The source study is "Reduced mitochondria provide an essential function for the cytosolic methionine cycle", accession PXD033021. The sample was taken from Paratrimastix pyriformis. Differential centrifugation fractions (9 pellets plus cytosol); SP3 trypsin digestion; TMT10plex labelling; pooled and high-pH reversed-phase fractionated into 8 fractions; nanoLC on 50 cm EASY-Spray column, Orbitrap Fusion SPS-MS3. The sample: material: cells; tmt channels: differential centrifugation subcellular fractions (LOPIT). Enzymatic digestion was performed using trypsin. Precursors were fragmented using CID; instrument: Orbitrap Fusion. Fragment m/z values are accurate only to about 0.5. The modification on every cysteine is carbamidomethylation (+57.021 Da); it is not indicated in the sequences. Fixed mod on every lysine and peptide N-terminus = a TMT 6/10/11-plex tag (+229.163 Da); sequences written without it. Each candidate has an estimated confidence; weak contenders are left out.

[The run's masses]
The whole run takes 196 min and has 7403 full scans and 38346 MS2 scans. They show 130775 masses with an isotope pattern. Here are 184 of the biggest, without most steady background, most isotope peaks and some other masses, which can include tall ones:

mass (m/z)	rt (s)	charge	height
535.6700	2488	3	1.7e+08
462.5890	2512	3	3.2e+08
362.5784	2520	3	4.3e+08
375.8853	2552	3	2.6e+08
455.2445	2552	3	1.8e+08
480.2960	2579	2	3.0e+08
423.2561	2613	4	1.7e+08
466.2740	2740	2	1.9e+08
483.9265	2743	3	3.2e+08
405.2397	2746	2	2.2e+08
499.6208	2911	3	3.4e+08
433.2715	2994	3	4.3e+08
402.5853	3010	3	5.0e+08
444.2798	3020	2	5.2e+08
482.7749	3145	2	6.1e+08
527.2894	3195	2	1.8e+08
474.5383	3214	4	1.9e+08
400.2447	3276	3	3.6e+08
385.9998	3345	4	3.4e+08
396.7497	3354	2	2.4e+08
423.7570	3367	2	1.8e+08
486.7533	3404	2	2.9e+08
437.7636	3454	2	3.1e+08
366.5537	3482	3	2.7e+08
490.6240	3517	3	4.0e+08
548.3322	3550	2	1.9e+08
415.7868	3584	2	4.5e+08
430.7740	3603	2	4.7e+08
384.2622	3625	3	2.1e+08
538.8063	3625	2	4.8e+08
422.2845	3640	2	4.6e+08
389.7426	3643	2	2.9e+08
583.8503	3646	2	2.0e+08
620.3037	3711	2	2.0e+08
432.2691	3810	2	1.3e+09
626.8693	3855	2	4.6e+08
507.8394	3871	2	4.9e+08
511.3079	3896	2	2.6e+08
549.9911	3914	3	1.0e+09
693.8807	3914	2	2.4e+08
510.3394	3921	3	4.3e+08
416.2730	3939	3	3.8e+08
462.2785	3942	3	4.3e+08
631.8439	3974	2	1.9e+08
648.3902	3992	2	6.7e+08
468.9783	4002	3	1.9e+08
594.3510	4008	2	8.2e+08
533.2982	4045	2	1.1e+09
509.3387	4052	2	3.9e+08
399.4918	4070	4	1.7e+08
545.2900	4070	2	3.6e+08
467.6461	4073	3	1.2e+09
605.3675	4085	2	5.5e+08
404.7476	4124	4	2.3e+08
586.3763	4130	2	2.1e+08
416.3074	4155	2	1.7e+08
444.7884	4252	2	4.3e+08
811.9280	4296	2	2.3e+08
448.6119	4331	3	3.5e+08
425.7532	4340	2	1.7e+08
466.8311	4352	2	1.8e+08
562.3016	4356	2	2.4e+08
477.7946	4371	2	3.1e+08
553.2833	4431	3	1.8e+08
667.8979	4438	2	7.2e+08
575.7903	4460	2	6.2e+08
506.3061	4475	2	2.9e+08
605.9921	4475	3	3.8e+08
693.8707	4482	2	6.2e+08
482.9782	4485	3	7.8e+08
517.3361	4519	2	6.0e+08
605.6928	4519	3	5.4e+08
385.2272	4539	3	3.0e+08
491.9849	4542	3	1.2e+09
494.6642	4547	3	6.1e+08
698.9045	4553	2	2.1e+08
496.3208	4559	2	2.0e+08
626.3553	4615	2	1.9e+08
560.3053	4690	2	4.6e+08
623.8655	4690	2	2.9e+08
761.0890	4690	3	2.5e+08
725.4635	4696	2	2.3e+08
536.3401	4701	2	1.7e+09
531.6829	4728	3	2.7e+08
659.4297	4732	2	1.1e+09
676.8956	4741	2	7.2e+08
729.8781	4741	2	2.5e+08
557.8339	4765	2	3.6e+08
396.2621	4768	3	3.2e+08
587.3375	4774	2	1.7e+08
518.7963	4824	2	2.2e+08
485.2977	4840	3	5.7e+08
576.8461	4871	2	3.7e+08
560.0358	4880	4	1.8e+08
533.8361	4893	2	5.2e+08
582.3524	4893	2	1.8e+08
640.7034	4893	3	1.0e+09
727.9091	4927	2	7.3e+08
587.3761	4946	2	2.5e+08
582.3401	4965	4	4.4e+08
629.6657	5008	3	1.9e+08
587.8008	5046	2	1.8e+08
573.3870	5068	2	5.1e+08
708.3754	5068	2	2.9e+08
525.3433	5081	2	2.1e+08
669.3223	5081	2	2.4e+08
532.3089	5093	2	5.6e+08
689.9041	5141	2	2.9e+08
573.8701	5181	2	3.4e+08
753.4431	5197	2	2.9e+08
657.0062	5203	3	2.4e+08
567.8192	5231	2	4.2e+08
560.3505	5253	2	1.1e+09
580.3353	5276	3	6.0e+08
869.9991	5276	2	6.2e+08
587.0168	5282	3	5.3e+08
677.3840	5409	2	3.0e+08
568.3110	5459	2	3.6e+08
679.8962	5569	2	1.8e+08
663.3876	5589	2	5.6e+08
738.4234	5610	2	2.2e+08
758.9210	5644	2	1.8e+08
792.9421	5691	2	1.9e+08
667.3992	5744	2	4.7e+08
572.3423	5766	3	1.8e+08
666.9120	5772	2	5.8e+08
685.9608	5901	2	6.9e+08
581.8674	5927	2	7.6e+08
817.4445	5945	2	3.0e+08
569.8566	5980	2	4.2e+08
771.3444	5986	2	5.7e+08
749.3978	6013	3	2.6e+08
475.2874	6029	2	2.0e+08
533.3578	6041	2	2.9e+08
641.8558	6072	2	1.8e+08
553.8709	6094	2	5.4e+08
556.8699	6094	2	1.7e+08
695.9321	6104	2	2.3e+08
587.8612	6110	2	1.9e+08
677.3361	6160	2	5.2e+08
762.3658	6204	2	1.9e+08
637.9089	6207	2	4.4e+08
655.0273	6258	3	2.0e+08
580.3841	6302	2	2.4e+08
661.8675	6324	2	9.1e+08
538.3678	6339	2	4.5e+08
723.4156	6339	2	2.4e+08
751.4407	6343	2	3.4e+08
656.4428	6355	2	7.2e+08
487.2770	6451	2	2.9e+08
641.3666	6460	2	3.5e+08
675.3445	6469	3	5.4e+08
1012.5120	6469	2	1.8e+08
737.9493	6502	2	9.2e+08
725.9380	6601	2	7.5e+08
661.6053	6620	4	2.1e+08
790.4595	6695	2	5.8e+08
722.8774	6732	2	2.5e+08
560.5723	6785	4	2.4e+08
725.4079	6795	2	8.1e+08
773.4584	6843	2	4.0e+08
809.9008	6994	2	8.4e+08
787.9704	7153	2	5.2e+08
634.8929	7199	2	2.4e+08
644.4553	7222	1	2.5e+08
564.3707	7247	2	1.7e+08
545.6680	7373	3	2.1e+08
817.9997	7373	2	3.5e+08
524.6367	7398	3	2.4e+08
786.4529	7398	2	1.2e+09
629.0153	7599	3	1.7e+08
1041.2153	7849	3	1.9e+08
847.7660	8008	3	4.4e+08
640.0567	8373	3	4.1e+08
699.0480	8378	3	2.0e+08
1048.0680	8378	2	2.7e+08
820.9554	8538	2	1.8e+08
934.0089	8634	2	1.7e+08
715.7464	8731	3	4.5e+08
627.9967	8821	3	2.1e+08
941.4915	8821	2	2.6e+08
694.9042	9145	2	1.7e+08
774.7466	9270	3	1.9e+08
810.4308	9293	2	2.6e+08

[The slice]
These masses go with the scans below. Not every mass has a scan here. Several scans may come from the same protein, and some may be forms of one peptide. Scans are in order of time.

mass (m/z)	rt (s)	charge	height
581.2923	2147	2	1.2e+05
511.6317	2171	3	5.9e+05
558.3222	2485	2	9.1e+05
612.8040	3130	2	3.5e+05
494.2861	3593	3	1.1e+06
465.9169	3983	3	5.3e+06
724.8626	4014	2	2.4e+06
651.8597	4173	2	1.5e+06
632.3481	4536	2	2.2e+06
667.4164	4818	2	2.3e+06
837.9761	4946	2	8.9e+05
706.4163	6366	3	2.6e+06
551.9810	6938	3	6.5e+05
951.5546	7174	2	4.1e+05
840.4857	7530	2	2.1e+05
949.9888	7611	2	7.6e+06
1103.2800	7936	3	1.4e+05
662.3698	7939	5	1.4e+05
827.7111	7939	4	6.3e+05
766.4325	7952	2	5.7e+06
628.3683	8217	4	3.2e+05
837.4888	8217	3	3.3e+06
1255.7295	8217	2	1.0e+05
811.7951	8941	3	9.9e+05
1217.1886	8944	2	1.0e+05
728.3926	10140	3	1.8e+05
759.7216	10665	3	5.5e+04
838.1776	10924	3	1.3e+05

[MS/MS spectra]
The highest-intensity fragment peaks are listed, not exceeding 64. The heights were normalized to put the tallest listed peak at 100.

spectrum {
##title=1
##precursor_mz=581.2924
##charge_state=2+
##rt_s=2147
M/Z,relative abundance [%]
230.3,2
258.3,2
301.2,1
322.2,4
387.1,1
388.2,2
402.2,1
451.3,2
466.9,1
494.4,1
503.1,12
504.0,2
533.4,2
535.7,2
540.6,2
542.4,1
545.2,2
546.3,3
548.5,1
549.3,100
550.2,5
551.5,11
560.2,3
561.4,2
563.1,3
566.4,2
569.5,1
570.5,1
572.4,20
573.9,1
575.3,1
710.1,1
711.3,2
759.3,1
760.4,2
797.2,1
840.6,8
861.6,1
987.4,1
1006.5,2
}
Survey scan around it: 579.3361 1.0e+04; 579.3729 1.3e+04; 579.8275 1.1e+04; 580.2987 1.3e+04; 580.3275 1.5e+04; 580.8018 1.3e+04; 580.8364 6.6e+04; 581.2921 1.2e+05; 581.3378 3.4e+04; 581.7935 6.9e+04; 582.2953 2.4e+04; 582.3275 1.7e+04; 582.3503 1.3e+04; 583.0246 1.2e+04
ID: ASPPEEM(ox)R, probability 99%
Interpreted peaks: y(2) at 322.2, y(3) at 451.3, y(4)-17 at 563.1, precursor-18^2+ at 572.4, b(6) at 840.6

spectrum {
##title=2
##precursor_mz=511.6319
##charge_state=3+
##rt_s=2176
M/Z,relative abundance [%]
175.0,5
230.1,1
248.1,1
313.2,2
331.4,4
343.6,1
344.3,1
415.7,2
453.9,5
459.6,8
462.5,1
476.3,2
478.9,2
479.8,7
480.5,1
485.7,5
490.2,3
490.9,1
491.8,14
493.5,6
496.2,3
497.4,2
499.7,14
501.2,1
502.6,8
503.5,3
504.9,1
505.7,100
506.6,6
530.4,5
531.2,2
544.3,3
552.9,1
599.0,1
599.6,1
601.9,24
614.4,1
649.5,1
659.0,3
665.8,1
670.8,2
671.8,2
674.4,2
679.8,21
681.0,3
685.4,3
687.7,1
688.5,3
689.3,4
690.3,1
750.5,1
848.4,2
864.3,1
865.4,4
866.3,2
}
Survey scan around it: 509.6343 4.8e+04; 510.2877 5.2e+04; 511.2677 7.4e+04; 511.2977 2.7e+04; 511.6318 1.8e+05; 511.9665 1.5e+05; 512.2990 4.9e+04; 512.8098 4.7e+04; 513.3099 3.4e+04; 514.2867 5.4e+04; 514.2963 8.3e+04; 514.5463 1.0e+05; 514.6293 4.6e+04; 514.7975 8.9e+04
ID: IKEEEDRR, probability 75%
Interpreted peaks: y(1) at 175.0, y(2)-18 at 313.2, y(2) at 331.4, b(4)^2+ at 479.8, precursor-18^3+ at 505.7, b(5)^2+ at 544.3, b(6)^2+ at 601.9, b(7)^2+ at 679.8

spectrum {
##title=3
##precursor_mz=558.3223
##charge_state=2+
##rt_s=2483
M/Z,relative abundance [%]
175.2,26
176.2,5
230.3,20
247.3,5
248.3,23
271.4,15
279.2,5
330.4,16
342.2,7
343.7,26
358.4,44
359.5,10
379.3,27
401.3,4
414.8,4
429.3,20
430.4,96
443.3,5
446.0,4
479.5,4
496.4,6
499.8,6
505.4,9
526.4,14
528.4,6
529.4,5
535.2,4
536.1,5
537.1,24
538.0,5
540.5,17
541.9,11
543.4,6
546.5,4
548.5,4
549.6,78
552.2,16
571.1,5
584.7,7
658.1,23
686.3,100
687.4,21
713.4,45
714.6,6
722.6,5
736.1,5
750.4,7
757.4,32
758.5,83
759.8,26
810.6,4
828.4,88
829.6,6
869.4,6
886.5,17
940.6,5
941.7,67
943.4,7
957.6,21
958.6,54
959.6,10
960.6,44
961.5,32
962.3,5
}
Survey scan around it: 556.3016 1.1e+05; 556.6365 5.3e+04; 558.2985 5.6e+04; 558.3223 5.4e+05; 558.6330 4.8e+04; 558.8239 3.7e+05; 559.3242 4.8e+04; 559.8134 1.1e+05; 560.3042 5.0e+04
ID: QAQEAALR, probability 80%
Interpreted peaks: y(1) at 175.2, y(5)-18^2+ or y(2)-17 at 271.4, a(1) at 330.4, y(3)-17 at 342.2, b(1) at 358.4, a(2) at 401.3, b(2) at 429.3, y(4) at 430.4, b(3)-17 at 540.5, precursor-18^2+ at 549.6, b(4) at 686.3, b(5) at 757.4, y(7) at 758.5, b(6)-18 at 810.6, b(6) at 828.4, b(6) M+1 at 829.6, b(7) at 941.7

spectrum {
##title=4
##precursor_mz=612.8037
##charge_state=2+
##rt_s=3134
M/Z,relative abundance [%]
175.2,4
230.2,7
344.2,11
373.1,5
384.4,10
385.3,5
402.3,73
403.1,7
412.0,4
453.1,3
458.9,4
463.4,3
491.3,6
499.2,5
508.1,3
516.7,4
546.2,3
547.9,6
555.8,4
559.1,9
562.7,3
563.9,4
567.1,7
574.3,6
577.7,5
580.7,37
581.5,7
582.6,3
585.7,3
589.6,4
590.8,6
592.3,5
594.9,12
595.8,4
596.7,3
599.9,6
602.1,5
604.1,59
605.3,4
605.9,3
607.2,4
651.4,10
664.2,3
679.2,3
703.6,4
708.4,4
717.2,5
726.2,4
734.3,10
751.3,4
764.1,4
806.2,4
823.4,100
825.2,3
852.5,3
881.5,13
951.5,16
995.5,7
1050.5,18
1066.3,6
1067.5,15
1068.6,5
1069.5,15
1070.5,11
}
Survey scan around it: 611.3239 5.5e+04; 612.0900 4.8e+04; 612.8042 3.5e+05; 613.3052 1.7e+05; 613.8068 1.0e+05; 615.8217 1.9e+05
ID: unidentified

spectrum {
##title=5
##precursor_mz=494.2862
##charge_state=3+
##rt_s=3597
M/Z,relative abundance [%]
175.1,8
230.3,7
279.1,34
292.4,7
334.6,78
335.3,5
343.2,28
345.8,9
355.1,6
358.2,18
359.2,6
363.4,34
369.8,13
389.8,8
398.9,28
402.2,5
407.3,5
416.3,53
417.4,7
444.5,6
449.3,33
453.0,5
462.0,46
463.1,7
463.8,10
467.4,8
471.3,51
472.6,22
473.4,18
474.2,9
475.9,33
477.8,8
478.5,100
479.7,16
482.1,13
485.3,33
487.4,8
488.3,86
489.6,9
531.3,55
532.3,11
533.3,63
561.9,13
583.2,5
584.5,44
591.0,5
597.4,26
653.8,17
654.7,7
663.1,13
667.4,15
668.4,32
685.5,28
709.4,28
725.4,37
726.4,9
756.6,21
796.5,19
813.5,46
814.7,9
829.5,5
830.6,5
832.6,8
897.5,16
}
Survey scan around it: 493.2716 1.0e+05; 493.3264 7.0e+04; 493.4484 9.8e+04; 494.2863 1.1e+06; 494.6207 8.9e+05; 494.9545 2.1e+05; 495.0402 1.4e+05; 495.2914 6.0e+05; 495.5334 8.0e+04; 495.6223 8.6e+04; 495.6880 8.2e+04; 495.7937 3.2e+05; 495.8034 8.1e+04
ID: QLITAGHDGAIR, probability 99%
Interpreted peaks: y(1) at 175.1, y(6)^2+ at 334.6, b(1) at 358.2, y(7)^2+ at 363.4, y(8)-18^2+ at 389.8, y(8)^2+ at 398.9, b(6)^2+ at 407.3, y(4) at 416.3, y(4) M+1 at 417.4, y(9)^2+ at 449.3, b(2) at 471.3, b(7)^2+ at 475.9, precursor-18^3+ at 488.3, y(5) at 531.3, y(5) M+1 at 532.3, b(8)^2+ at 533.3, b(9)^2+ at 561.9, b(3) at 584.5, b(10)^2+ at 597.4, b(11)^2+ at 653.8, b(4)-18 at 667.4, y(6) at 668.4, b(4) at 685.5, y(7) at 725.4, y(7) M+1 at 726.4, b(5) at 756.6, y(8) at 796.5, b(6) at 813.5, b(6) M+1 at 814.7, y(9) at 897.5

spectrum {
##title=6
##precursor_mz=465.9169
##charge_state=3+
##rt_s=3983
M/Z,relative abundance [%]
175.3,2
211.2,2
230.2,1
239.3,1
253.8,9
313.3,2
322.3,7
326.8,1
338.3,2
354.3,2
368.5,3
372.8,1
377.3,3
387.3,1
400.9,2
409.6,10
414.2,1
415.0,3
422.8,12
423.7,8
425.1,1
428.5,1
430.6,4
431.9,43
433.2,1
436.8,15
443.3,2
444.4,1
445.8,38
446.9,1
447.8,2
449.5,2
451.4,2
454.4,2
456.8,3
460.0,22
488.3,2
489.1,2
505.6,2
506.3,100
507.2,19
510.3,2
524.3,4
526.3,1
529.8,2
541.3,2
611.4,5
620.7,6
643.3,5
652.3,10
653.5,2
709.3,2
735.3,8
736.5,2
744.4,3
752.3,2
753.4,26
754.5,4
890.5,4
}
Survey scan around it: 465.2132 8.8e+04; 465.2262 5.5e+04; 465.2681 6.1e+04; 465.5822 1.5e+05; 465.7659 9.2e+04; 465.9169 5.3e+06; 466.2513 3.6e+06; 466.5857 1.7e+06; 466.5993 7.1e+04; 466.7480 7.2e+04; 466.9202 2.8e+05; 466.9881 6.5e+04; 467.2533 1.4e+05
ID: FFQTHPAYR, probability 99%
Interpreted peaks: y(1) at 175.3, y(4)^2+ at 253.8, y(5)^2+ at 322.3, b(1) at 377.3, y(7)^2+ or b(5)-18^2+ at 436.8, b(5)^2+ at 445.8, precursor-18^3+ at 460.0, y(4) at 506.3, y(4) M+1 at 507.2, b(2) at 524.3, b(8)^2+ at 611.4, y(5) at 643.3, b(3) at 652.3, y(6) at 744.4, b(4) at 753.4, b(4) M+1 at 754.5, b(5) at 890.5

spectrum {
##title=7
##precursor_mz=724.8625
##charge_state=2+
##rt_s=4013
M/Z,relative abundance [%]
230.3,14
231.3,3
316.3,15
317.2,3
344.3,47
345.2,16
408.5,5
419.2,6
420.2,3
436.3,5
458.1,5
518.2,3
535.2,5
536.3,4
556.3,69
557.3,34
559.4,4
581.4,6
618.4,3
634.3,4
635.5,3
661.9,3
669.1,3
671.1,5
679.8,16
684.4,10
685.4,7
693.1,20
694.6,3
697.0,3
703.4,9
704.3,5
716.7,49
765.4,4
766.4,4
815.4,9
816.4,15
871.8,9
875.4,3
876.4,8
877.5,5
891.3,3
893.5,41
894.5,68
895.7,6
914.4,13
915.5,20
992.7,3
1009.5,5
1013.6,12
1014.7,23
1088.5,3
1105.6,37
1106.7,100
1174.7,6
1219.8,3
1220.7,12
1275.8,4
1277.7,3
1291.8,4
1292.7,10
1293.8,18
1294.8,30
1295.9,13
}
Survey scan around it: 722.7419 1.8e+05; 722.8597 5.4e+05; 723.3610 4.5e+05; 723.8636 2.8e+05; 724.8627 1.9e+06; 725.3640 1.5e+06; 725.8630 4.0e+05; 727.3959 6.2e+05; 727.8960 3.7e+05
ID: NPDQMVVCTR, probability 99%
Interpreted peaks: a(1) at 316.3, b(1) at 344.3, y(3)-17 at 419.2, y(3) at 436.3, y(4)-17 at 518.2, y(4) at 535.2, b(3) at 556.3, b(3) M+1 at 557.3, y(5) at 634.3, b(4) at 684.4, precursor-17^2+ at 716.7, y(6) at 765.4, b(5) at 815.4, y(7)-18 at 875.4, y(7)-17 at 876.4, y(7)-17 M+1 at 877.5, y(7) at 893.5, b(6) at 914.4, b(7) at 1013.6, y(9)-17 at 1088.5, y(9) at 1105.6

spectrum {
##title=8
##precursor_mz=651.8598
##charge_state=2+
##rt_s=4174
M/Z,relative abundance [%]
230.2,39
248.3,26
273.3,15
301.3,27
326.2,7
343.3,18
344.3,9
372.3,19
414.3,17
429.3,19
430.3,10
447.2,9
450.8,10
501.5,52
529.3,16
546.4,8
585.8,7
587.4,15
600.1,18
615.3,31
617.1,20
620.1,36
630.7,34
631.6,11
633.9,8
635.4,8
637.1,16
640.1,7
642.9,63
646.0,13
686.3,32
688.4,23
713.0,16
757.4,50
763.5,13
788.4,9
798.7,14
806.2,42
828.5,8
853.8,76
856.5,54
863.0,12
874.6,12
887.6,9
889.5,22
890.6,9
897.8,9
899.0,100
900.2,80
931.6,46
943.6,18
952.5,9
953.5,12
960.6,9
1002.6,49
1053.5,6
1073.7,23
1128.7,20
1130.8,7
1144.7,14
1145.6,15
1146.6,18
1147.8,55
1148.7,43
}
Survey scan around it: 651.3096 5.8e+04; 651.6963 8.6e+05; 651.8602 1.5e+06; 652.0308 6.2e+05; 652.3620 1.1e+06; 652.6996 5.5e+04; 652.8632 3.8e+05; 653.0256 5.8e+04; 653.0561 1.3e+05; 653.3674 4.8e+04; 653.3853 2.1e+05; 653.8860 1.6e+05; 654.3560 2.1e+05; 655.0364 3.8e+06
ID: AAGWAAVSGQR, probability 99%
Interpreted peaks: a(1) at 273.3, b(1) at 301.3, y(3)-17 at 343.3, b(2) at 372.3, b(3) at 429.3, y(4) at 447.2, y(5)-17 at 529.3, y(5) at 546.4, a(4) at 587.4, b(4) at 615.3, y(6) at 617.1, precursor-18^2+ at 642.9, b(5) at 686.3, y(7) at 688.4, b(6) at 757.4, a(7) at 828.5, b(7) at 856.5, y(8) at 874.6, y(9) at 931.6, b(8) at 943.6, y(10) at 1002.6, b(10) at 1128.7

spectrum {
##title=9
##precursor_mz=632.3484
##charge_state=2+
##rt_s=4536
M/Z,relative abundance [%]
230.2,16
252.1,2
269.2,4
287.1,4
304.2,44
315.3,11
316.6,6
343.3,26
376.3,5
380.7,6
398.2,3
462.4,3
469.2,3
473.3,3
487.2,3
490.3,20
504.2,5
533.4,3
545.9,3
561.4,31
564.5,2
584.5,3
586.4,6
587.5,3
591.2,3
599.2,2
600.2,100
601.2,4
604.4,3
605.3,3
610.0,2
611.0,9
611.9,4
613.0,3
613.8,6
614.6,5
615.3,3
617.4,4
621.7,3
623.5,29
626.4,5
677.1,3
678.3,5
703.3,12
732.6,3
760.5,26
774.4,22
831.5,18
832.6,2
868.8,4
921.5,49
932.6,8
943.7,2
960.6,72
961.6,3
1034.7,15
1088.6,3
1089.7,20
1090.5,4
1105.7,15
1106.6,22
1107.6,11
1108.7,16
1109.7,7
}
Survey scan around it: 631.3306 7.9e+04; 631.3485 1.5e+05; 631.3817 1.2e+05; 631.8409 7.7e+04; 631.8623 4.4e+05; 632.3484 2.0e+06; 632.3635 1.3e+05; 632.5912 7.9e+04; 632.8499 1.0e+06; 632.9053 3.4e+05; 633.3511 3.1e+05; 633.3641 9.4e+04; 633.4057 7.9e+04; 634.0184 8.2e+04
ID: LFAAQAEER, probability 99%
Interpreted peaks: y(2)-17 at 287.1, y(2) at 304.2, a(1) at 315.3, y(5)^2+ at 316.6, b(1) at 343.3, a(2) at 462.4, y(4)-17 at 487.2, b(2) at 490.3, y(4) at 504.2, a(3) at 533.4, b(3) at 561.4, a(4) at 604.4, y(5)-17 at 615.3, precursor-18^2+ at 623.5, y(6) at 703.3, b(5) at 760.5, y(7) at 774.4, b(6) at 831.5, b(6) M+1 at 832.6, y(8) at 921.5, a(7) at 932.6, b(7) at 960.6, b(7) M+1 at 961.6, b(8) at 1089.7, b(8) M+1 at 1090.5

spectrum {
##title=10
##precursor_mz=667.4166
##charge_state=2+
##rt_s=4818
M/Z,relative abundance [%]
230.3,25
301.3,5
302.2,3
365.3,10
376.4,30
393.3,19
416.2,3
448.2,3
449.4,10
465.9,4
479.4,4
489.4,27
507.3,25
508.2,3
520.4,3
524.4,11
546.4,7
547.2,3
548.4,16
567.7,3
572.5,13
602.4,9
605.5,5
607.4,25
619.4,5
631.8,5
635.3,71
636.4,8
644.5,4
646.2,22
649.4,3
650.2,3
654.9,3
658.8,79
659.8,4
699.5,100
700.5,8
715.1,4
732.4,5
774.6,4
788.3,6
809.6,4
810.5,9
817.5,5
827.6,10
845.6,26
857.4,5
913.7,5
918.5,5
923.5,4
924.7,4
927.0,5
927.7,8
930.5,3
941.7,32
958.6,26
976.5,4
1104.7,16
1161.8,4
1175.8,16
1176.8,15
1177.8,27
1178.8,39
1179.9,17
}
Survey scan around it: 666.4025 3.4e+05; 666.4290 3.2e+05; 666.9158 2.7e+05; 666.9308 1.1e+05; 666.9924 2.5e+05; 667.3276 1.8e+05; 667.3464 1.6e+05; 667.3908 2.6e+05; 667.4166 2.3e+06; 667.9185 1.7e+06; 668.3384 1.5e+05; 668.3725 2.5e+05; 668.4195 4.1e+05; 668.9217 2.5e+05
ID: YNQPILK, probability 99%
Interpreted peaks: a(1) at 365.3, y(1) at 376.4, b(1) at 393.3, a(2) at 479.4, y(2) at 489.4, b(2) at 507.3, b(2) M+1 at 508.2, y(3) at 602.4, a(3) at 607.4, b(3) at 635.3, b(3) M+1 at 636.4, precursor-18^2+ at 658.8, y(4) at 699.5, y(4) M+1 at 700.5, b(4) at 732.4, y(5)-18 at 809.6, y(5)-17 at 810.5, y(5) at 827.6, b(5) at 845.6, y(6) at 941.7, b(6) at 958.6

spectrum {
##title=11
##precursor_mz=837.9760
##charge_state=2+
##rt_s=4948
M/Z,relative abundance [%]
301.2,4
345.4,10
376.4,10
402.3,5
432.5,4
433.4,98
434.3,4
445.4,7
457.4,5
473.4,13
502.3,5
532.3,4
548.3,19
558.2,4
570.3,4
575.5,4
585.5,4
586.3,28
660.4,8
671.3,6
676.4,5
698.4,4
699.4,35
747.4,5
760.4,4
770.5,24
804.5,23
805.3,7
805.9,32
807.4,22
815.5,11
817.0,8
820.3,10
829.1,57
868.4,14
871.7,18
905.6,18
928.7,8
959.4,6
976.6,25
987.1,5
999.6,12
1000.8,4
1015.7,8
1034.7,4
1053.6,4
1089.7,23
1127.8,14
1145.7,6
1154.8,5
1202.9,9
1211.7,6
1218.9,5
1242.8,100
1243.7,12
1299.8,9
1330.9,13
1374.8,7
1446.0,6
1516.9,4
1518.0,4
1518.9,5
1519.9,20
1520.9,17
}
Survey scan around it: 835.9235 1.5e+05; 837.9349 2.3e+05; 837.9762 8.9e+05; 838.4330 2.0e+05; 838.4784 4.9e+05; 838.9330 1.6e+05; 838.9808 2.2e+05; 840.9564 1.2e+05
ID: DGAILATGAQN(deam)GK, probability 99%
Interpreted peaks: b(1) at 345.4, y(1) at 376.4, b(2) at 402.3, y(2) at 433.4, y(2) M+1 at 434.3, a(3) at 445.4, b(3) at 473.4, y(3) at 548.3, b(4) at 586.3, y(4) at 676.4, b(5) at 699.4, y(5) at 747.4, b(6) at 770.5, y(6) at 804.5, precursor-18^2+ at 829.1, b(7) at 871.7, y(7) at 905.6, b(8) at 928.7, y(8) at 976.6, b(9) at 999.6, y(9) at 1089.7, b(10) at 1127.8, y(10) at 1202.9, b(11) at 1242.8, b(11) M+1 at 1243.7, b(12) at 1299.8, y(12) at 1330.9

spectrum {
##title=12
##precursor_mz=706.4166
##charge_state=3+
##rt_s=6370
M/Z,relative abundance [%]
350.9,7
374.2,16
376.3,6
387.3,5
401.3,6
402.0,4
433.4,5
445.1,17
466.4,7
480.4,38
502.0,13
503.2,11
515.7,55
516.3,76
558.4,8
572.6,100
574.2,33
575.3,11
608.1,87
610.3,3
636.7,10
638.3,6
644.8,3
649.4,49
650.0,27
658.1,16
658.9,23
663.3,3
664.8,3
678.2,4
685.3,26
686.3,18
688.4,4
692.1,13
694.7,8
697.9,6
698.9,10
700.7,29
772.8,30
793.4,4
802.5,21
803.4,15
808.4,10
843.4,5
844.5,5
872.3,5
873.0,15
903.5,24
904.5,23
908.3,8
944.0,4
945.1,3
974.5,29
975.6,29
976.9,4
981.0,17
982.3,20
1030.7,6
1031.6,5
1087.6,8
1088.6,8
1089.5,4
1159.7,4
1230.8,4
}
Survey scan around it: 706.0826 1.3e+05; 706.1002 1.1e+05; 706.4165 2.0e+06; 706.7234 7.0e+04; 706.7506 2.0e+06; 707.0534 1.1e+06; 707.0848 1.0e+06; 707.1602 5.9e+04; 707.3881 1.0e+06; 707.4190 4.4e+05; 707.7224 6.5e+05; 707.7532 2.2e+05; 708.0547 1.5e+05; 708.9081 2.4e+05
ID: KLTSAAIATVEAEAAGR, probability 99%
Interpreted peaks: b(2)^2+ at 350.9, y(4) at 374.2, b(3)^2+ at 401.3, b(4)^2+ at 445.1, b(5)^2+ at 480.4, b(6)^2+ at 516.3, b(7)^2+ at 572.6, y(6) at 574.2, y(6) M+1 at 575.3, b(8)^2+ at 608.1, b(9)-18^2+ at 649.4, y(14)^2+ at 658.9, b(11)^2+ at 772.8, y(8) at 802.5, b(12)^2+ at 808.4, b(13)^2+ at 873.0, y(9) at 903.5, b(14)^2+ at 908.3, y(10) at 974.5, b(6) at 1030.7, b(6) M+1 at 1031.6, y(11) at 1087.6

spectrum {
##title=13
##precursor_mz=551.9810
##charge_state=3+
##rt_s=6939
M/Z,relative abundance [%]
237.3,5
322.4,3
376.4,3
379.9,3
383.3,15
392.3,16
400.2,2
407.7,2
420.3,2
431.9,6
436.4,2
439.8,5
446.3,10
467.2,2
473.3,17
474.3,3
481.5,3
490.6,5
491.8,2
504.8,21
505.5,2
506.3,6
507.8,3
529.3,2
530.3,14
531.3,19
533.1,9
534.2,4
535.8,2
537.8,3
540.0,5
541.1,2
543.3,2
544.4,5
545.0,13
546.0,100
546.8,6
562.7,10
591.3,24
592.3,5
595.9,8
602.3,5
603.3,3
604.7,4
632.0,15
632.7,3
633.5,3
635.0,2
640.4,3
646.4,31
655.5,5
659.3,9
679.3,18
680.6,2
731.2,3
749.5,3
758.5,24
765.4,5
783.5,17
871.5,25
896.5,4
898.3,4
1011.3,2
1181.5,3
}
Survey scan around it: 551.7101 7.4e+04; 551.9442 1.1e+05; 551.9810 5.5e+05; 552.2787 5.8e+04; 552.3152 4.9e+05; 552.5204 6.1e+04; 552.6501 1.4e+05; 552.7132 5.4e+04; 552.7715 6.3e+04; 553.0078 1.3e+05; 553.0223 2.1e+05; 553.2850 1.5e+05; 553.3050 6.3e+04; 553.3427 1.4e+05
ID: WDQVLHTVGTLR, probability 99%
Interpreted peaks: y(7)-18^2+ at 383.3, y(7)^2+ at 392.3, y(4) at 446.3, b(6)^2+ at 504.8, b(2) at 531.3, precursor-18^3+ at 546.0, y(10)^2+ at 562.7, b(8)-18^2+ at 595.9, b(9)^2+ at 633.5, y(6) at 646.4, b(3) at 659.3, b(4) at 758.5, y(7) at 783.5, b(5) at 871.5

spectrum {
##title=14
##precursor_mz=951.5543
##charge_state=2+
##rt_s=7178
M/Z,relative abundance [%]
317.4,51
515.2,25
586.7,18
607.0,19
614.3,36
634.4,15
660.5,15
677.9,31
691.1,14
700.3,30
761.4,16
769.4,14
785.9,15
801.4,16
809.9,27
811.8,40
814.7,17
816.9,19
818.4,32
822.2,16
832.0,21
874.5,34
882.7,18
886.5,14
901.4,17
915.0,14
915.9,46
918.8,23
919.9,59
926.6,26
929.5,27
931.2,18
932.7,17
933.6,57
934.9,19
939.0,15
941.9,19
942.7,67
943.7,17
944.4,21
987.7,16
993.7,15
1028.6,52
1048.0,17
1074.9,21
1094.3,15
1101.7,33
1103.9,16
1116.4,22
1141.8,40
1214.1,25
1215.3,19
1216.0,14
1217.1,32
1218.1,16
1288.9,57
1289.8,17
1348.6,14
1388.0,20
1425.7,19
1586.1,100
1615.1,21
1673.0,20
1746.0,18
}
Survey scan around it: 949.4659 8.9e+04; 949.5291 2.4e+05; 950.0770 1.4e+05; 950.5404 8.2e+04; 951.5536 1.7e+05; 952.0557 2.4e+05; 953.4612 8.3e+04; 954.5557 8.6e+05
ID: SPTVFIINTQGQVLR, probability 99%
Interpreted peaks: b(1) at 317.4, b(3) or y(4) at 515.2, b(4) at 614.3, y(6) at 700.3, b(5) at 761.4, y(7) at 801.4, b(6) at 874.5, y(8) at 915.9, precursor-18^2+ at 942.7, b(7) at 987.7, y(9) at 1028.6, b(8) at 1101.7, y(10) at 1141.8, y(11) at 1288.9, y(11) M+1 at 1289.8, y(12) or b(11) at 1388.0, y(14) at 1586.1, b(13) at 1615.1

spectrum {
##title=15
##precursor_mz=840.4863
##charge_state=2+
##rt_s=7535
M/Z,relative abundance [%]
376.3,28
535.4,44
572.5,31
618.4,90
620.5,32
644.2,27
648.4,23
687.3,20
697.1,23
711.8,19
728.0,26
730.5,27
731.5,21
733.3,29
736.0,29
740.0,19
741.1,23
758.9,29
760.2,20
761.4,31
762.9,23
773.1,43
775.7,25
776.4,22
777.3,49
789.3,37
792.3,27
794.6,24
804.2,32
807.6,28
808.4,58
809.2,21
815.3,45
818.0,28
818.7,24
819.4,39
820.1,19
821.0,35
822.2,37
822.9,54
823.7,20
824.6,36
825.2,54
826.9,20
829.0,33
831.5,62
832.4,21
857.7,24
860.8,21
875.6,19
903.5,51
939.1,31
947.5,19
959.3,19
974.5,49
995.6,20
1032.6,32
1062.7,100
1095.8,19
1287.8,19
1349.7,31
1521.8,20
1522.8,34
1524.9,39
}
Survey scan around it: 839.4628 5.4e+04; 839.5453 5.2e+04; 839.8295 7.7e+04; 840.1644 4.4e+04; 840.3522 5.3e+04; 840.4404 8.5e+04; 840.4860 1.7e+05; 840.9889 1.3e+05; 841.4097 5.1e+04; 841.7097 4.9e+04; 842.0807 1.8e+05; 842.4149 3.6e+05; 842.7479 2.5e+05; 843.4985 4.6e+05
ID: TFGIEGIDLEK, probability 99%
Interpreted peaks: y(1) at 376.3, b(3) at 535.4, y(3) at 618.4, b(4) at 648.4, y(4) at 733.3, b(5) at 777.3, precursor-18^2+ at 831.5, y(6) at 903.5, b(7) at 947.5, y(7) at 1032.6, b(8) at 1062.7, y(10) at 1349.7

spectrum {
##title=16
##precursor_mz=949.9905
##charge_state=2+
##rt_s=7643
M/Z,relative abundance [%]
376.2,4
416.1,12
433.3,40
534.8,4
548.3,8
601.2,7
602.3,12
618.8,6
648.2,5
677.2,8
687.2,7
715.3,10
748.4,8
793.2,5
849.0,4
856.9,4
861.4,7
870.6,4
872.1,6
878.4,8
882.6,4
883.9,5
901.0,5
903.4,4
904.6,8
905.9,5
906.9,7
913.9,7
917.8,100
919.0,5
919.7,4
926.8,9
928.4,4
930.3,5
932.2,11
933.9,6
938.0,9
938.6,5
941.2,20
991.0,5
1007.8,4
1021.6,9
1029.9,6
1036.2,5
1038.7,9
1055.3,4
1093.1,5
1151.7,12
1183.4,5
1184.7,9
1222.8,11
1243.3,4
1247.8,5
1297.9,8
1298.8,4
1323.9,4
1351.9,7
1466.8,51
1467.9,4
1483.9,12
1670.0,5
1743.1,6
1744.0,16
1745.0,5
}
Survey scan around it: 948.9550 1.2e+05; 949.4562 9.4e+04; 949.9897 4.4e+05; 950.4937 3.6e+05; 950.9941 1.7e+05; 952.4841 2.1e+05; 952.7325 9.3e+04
ID: GEWLYCLAEDGK, probability 99%
Interpreted peaks: y(1) at 376.2, b(2) at 416.1, y(2) at 433.3, y(3) at 548.3, b(3) at 602.3, b(4) at 715.3, y(5) at 748.4, b(5) at 878.4, precursor-18^2+ at 941.2, y(7) at 1021.6, b(6) at 1038.7, b(7) at 1151.7, y(8) at 1184.7, b(8) at 1222.8, y(9) at 1297.9, y(9) M+1 at 1298.8, b(9) at 1351.9, b(10) at 1466.8, b(10) M+1 at 1467.9, y(10) at 1483.9

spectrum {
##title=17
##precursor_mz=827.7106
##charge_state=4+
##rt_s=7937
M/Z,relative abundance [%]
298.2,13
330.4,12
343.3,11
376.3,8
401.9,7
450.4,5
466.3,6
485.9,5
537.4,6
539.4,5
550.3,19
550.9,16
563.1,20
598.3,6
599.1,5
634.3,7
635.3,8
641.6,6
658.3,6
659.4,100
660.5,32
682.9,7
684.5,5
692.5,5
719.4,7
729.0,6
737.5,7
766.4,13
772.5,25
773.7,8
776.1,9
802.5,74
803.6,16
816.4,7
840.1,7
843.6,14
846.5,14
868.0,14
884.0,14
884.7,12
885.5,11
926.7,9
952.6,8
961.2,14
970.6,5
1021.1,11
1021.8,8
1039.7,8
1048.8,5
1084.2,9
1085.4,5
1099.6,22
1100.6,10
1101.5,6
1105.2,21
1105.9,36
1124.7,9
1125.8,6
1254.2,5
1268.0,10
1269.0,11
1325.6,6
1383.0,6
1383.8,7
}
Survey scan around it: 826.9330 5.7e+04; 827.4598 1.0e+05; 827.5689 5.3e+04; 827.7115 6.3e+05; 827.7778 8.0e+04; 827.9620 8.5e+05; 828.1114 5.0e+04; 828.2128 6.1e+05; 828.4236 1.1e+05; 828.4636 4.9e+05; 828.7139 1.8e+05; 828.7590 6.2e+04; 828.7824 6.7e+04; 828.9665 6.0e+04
ID: LPPPPAPAEPAPVESATSSSAPALALPGEK, probability 99%
Interpreted peaks: y(4)^2+ at 330.4, b(1) at 343.3, y(1) at 376.3, b(3) at 537.4, y(9)^2+ at 563.1, y(10)^2+ at 598.3, y(4) at 659.4, y(4) M+1 at 660.5, y(13)^2+ at 729.0, y(5) at 772.5, y(5) M+1 at 773.7, b(6) at 802.5, b(6) M+1 at 803.6, y(6) at 843.6, b(17)^2+ at 926.7, b(8)-18 at 952.6, b(18)-18^2+ at 961.2, b(8) at 970.6, y(19)^2+ at 1021.1, b(9) at 1099.6, b(9) M+1 at 1100.6, y(21)^2+ at 1105.2, y(9) at 1124.7, y(9) M+1 at 1125.8, b(25)^2+ at 1269.0

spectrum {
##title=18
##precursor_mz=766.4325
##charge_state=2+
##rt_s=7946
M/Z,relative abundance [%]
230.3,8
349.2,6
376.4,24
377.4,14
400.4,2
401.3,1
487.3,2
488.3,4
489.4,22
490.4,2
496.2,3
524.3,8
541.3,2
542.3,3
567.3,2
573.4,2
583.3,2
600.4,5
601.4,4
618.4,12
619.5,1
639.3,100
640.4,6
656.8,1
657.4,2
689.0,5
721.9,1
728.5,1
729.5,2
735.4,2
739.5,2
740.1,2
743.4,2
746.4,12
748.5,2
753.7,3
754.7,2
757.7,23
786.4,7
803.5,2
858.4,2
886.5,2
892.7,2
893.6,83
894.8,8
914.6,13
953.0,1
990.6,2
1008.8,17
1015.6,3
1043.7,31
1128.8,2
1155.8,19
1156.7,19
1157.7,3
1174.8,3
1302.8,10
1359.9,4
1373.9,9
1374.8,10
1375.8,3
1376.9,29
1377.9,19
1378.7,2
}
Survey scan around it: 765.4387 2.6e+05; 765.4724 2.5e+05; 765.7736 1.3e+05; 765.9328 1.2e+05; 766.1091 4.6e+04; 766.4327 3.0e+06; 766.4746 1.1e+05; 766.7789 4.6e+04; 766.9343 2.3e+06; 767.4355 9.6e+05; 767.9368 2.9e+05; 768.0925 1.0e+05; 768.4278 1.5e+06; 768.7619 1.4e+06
ID: FFDFQEIK, probability 99%
Interpreted peaks: a(1) at 349.2, y(1) at 376.4, y(2) at 489.4, y(2) M+1 at 490.4, b(2) at 524.3, y(3)-18 at 600.4, y(3) at 618.4, y(3) M+1 at 619.5, b(3) at 639.3, b(3) M+1 at 640.4, y(4) at 746.4, precursor-18^2+ at 757.7, b(4) at 786.4, y(5) at 893.6, b(5) at 914.6, y(6) at 1008.8, a(6) at 1015.6, b(6) at 1043.7, y(7) at 1155.8

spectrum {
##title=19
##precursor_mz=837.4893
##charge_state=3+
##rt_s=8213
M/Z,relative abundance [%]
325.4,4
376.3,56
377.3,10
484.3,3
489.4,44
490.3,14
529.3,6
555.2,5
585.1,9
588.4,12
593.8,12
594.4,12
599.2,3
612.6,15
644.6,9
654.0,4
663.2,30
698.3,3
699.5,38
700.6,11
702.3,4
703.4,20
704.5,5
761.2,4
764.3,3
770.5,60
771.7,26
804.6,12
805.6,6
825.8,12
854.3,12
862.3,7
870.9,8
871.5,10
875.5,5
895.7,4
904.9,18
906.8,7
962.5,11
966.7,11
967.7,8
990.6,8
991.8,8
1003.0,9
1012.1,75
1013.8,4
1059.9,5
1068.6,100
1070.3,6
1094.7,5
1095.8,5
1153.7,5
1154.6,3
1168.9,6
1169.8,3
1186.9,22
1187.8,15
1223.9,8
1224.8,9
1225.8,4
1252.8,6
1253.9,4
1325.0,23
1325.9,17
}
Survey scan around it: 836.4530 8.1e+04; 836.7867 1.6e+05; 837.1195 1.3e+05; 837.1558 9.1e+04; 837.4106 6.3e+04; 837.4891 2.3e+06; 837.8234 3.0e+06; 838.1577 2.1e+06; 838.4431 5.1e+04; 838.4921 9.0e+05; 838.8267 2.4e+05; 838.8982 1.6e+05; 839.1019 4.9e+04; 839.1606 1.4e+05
ID: SVLGIAPVQETPVDATDVIK, probability 99%
Interpreted peaks: y(1) at 376.3, y(1) M+1 at 377.3, y(2) at 489.4, y(2) M+1 at 490.3, b(3) at 529.3, y(3) at 588.4, y(9)^2+ at 593.8, b(10)^2+ at 612.6, y(10)^2+ at 644.6, b(11)-18^2+ at 654.0, b(11)^2+ at 663.2, b(5) at 699.5, b(5) M+1 at 700.6, y(4) at 703.4, y(4) M+1 at 704.5, b(13)^2+ at 761.2, b(6) at 770.5, b(6) M+1 at 771.7, y(5) at 804.6, y(5) M+1 at 805.6, b(15)^2+ at 854.3, y(14)^2+ at 870.9, y(6) at 875.5, b(16)^2+ at 904.9, b(8) at 966.7, b(8) M+1 at 967.7, y(7) at 990.6, b(18)-18^2+ or b(18)-17^2+ at 1003.0, b(9) at 1094.7, y(9) at 1186.9, y(9) M+1 at 1187.8, b(10) at 1223.9

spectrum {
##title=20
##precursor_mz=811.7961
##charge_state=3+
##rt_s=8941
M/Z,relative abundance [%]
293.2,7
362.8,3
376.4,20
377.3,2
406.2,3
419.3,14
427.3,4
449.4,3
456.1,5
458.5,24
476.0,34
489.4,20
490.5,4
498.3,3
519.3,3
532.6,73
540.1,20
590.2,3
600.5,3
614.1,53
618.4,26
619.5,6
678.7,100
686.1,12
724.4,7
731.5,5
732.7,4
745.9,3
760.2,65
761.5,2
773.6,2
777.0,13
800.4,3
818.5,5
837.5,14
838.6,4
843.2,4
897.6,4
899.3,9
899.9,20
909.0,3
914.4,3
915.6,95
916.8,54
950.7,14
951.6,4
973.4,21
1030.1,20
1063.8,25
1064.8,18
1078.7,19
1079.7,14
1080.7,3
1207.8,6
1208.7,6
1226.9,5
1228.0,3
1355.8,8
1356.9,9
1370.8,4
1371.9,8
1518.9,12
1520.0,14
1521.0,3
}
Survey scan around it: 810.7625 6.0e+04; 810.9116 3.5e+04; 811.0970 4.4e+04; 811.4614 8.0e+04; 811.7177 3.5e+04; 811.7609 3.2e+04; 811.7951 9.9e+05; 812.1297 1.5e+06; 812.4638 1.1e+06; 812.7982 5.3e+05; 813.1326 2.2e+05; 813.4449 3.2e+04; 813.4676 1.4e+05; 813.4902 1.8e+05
ID: GPNPEILIYEYPSLELK, probability 99%
Interpreted peaks: y(1) at 376.4, y(1) M+1 at 377.3, b(6)^2+ at 419.3, y(6)^2+ at 458.5, b(7)^2+ at 476.0, y(2) at 489.4, y(2) M+1 at 490.5, b(3) at 498.3, b(8)^2+ at 532.6, y(7)^2+ at 540.1, y(3)-18 at 600.5, b(9)^2+ at 614.1, y(3) at 618.4, y(3) M+1 at 619.5, b(10)^2+ at 678.7, y(9)^2+ at 686.1, b(5) at 724.4, y(4) at 731.5, b(11)^2+ at 760.2, y(5) at 818.5, b(6) at 837.5, b(6) M+1 at 838.6, y(6)-18 at 897.6, y(6) at 915.6, y(6) M+1 at 916.8, b(7) at 950.7, b(7) M+1 at 951.6, b(15)^2+ at 973.4, b(8) at 1063.8, b(8) M+1 at 1064.8, y(7) at 1078.7, y(7) M+1 at 1079.7, y(8) at 1207.8, b(9) at 1226.9, b(9) M+1 at 1228.0, b(10) at 1355.8, y(9) at 1370.8, b(11) at 1518.9

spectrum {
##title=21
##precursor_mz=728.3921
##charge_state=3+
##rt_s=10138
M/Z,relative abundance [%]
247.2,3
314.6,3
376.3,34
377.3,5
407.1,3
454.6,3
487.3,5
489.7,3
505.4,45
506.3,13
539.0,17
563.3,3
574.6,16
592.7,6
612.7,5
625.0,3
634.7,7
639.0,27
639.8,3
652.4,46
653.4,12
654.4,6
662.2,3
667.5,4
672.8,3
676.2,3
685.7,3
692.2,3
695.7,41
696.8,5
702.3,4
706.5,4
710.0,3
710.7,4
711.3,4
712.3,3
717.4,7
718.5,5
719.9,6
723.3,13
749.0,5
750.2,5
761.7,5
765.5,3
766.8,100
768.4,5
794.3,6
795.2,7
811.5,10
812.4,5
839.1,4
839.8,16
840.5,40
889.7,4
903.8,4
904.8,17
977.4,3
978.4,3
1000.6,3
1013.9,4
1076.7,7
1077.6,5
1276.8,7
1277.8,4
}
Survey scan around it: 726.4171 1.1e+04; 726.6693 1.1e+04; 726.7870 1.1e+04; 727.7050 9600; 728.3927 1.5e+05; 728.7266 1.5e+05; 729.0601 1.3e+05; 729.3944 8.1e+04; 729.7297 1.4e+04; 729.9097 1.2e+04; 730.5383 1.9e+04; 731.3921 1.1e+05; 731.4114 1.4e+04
ID: FGWEPMVAEIAAFEK, probability 99%
Interpreted peaks: y(1) at 376.3, y(2)-18 at 487.3, y(2) at 505.4, y(2) M+1 at 506.3, b(7)^2+ at 539.0, b(8)^2+ at 574.6, b(9)^2+ at 639.0, y(3) at 652.4, y(3) M+1 at 653.4, b(10)^2+ at 695.7, y(4)-17 at 706.5, y(4) at 723.3, b(12)^2+ at 766.8, b(13)^2+ at 839.8, b(14)^2+ at 904.8, b(6) at 977.4, b(7) at 1076.7, b(7) M+1 at 1077.6, b(9) at 1276.8, b(9) M+1 at 1277.8

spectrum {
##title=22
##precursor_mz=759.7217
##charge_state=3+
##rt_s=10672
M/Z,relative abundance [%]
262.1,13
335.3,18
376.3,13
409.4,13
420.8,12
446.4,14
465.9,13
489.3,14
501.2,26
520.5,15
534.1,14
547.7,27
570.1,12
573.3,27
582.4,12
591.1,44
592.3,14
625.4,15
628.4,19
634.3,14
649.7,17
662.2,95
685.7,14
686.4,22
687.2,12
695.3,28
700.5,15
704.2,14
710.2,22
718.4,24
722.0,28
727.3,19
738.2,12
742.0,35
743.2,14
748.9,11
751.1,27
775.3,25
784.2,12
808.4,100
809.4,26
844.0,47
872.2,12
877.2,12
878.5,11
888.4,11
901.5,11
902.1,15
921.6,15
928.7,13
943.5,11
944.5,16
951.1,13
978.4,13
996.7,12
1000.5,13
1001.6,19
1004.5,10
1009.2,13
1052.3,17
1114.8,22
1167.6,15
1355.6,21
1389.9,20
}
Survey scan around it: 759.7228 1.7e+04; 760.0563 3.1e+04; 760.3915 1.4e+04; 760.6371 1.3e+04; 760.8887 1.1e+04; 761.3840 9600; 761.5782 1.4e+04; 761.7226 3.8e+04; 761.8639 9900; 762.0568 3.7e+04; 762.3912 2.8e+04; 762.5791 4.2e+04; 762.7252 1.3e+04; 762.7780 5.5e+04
ID: TEILEEGLCDLLADVDSR, probability 99%
Interpreted peaks: y(2) at 262.1, y(10)^2+ at 582.4, y(5) at 591.1, y(5) M+1 at 592.3, y(6) at 662.2, b(4) at 686.4, b(10)^2+ at 695.3, y(7) at 775.3, b(12)^2+ at 808.4, b(13)^2+ at 844.0, y(8) at 888.4, b(14)^2+ at 901.5, b(6) at 944.5, b(15)^2+ at 951.1, b(7) at 1001.6, b(17)^2+ at 1052.3, b(8) at 1114.8

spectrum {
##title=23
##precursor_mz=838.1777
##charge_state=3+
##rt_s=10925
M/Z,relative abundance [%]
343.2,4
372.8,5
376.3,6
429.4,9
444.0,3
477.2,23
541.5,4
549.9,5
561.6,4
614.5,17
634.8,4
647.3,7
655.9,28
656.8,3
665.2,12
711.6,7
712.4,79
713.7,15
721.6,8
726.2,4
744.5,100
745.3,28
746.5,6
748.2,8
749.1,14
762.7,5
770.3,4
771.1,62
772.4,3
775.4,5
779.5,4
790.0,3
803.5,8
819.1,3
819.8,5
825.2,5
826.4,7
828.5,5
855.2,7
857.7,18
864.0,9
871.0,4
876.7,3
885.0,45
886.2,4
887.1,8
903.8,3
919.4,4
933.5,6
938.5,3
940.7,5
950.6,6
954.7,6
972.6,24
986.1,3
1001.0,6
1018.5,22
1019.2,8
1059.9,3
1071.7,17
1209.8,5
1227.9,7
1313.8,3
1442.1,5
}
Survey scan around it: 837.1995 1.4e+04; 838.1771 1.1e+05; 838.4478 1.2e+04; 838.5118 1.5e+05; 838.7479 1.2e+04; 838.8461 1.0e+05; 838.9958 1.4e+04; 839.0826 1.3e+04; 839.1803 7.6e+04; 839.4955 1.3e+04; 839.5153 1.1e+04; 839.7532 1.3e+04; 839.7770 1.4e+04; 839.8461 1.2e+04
ID: IFSPNVLNLTLVDLPGITK, probability 99%
Interpreted peaks: b(1) at 343.2, y(5)^2+ at 372.8, y(1) at 376.3, y(6)^2+ at 429.4, y(2) at 477.2, b(9)^2+ at 614.5, y(4) at 647.3, b(10)-18^2+ at 655.9, b(10)^2+ at 665.2, b(11)-18^2+ at 712.4, b(11)^2+ at 721.6, y(5) at 744.5, y(5) M+1 at 745.3, b(12)^2+ at 771.1, b(13)^2+ at 828.5, y(6) at 857.7, b(14)^2+ at 885.0, b(15)^2+ at 933.5, y(7) at 972.6, b(17)^2+ at 1018.5, y(8) at 1071.7, b(9) at 1227.9

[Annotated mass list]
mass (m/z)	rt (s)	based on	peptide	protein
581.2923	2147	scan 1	ASPPEEM(ox)R	Dynamin-related protein (A0ABQ8U805)
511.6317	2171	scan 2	IKEEEDRR (uncertain)	Cilia- and flagella-associated protein 44 (A0ABQ8UVC0), if the peptide is right
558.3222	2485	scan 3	QAQEAALR (uncertain)	Cilia- and flagella-associated protein 44 (A0ABQ8UVC0), if the peptide is right
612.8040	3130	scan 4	unknown	-
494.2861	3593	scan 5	QLITAGHDGAIR	Cilia- and flagella-associated protein 44 (A0ABQ8UVC0)
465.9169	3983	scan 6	FFQTHPAYR	Dynamin-related protein (A0ABQ8U805)
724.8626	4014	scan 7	NPDQMVVCTR	WD40 repeat-containing protein SMU1 (A0ABQ8UKC7)
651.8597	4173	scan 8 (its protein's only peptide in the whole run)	AAGWAAVSGQR	La-related protein 1 (A0ABQ8UXJ6) (rests on one peptide)
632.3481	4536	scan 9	LFAAQAEER	Cilia- and flagella-associated protein 44 (A0ABQ8UVC0)
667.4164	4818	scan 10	YNQPILK	Cilia- and flagella-associated protein 44 (A0ABQ8UVC0)
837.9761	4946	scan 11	DGAILATGAQN(deam)GK	WD40 repeat-containing protein SMU1 (A0ABQ8UKC7)
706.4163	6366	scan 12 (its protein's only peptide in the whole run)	KLTSAAIATVEAEAAGR	Uncharacterized protein (A0ABQ8UMX9) (rests on one peptide)
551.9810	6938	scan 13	WDQVLHTVGTLR	WD40 repeat-containing protein SMU1 (A0ABQ8UKC7)
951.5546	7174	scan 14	SPTVFIINTQGQVLR	WD40 repeat-containing protein SMU1 (A0ABQ8UKC7)
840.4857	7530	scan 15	TFGIEGIDLEK	Cilia- and flagella-associated protein 44 (A0ABQ8UVC0)
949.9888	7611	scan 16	GEWLYCLAEDGK	WD40 repeat-containing protein SMU1 (A0ABQ8UKC7)
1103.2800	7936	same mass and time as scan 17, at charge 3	LPPPPAPAEPAPVESATSSSAPALALPGEK	WD40 repeat-containing protein SMU1 (A0ABQ8UKC7)
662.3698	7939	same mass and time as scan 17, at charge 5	LPPPPAPAEPAPVESATSSSAPALALPGEK	WD40 repeat-containing protein SMU1 (A0ABQ8UKC7)
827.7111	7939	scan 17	LPPPPAPAEPAPVESATSSSAPALALPGEK	WD40 repeat-containing protein SMU1 (A0ABQ8UKC7)
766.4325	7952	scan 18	FFDFQEIK	Dynamin-related protein (A0ABQ8U805)
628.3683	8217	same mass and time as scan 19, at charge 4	SVLGIAPVQETPVDATDVIK	WD40 repeat-containing protein SMU1 (A0ABQ8UKC7)
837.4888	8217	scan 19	SVLGIAPVQETPVDATDVIK	WD40 repeat-containing protein SMU1 (A0ABQ8UKC7)
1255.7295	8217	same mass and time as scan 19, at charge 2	SVLGIAPVQETPVDATDVIK	WD40 repeat-containing protein SMU1 (A0ABQ8UKC7)
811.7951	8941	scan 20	GPNPEILIYEYPSLELK	Cilia- and flagella-associated protein 44 (A0ABQ8UVC0)
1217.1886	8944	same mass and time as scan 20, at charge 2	GPNPEILIYEYPSLELK	Cilia- and flagella-associated protein 44 (A0ABQ8UVC0)
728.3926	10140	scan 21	FGWEPMVAEIAAFEK	Cilia- and flagella-associated protein 44 (A0ABQ8UVC0)
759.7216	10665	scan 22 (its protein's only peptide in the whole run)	TEILEEGLCDLLADVDSR	Ubiquitin-like domain-containing protein (A0ABQ8U7J8) (rests on one peptide)
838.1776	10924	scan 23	IFSPNVLNLTLVDLPGITK	Dynamin-related protein (A0ABQ8U805)

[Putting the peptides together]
- Scans 1, 6, 18 and 23: 4 peptides of Dynamin-related protein (PAPYR_10702, A0ABQ8U805). These scans cover residues 94-101, 127-145, 294-302 and 488-495 of its 805 residues.
- Scans 5, 9, 10, 15, 20 and 21: 6 peptides of Cilia- and flagella-associated protein 44 (PAPYR_294, A0ABQ8UVC0). These scans cover residues 204-210, 990-1006, 1187-1198, 1459-1473, 1953-1961 and 2926-2936 of its 3210 residues. Scans 2 and 3 may belong here too.
- Scans 7, 11, 13, 14, 16, 17 and 19: 7 peptides of WD40 repeat-containing protein SMU1 (PAPYR_6118, A0ABQ8UKC7). These scans cover residues 6-55, 99-110, 316-328, 485-509 and 530-541 of its 591 residues.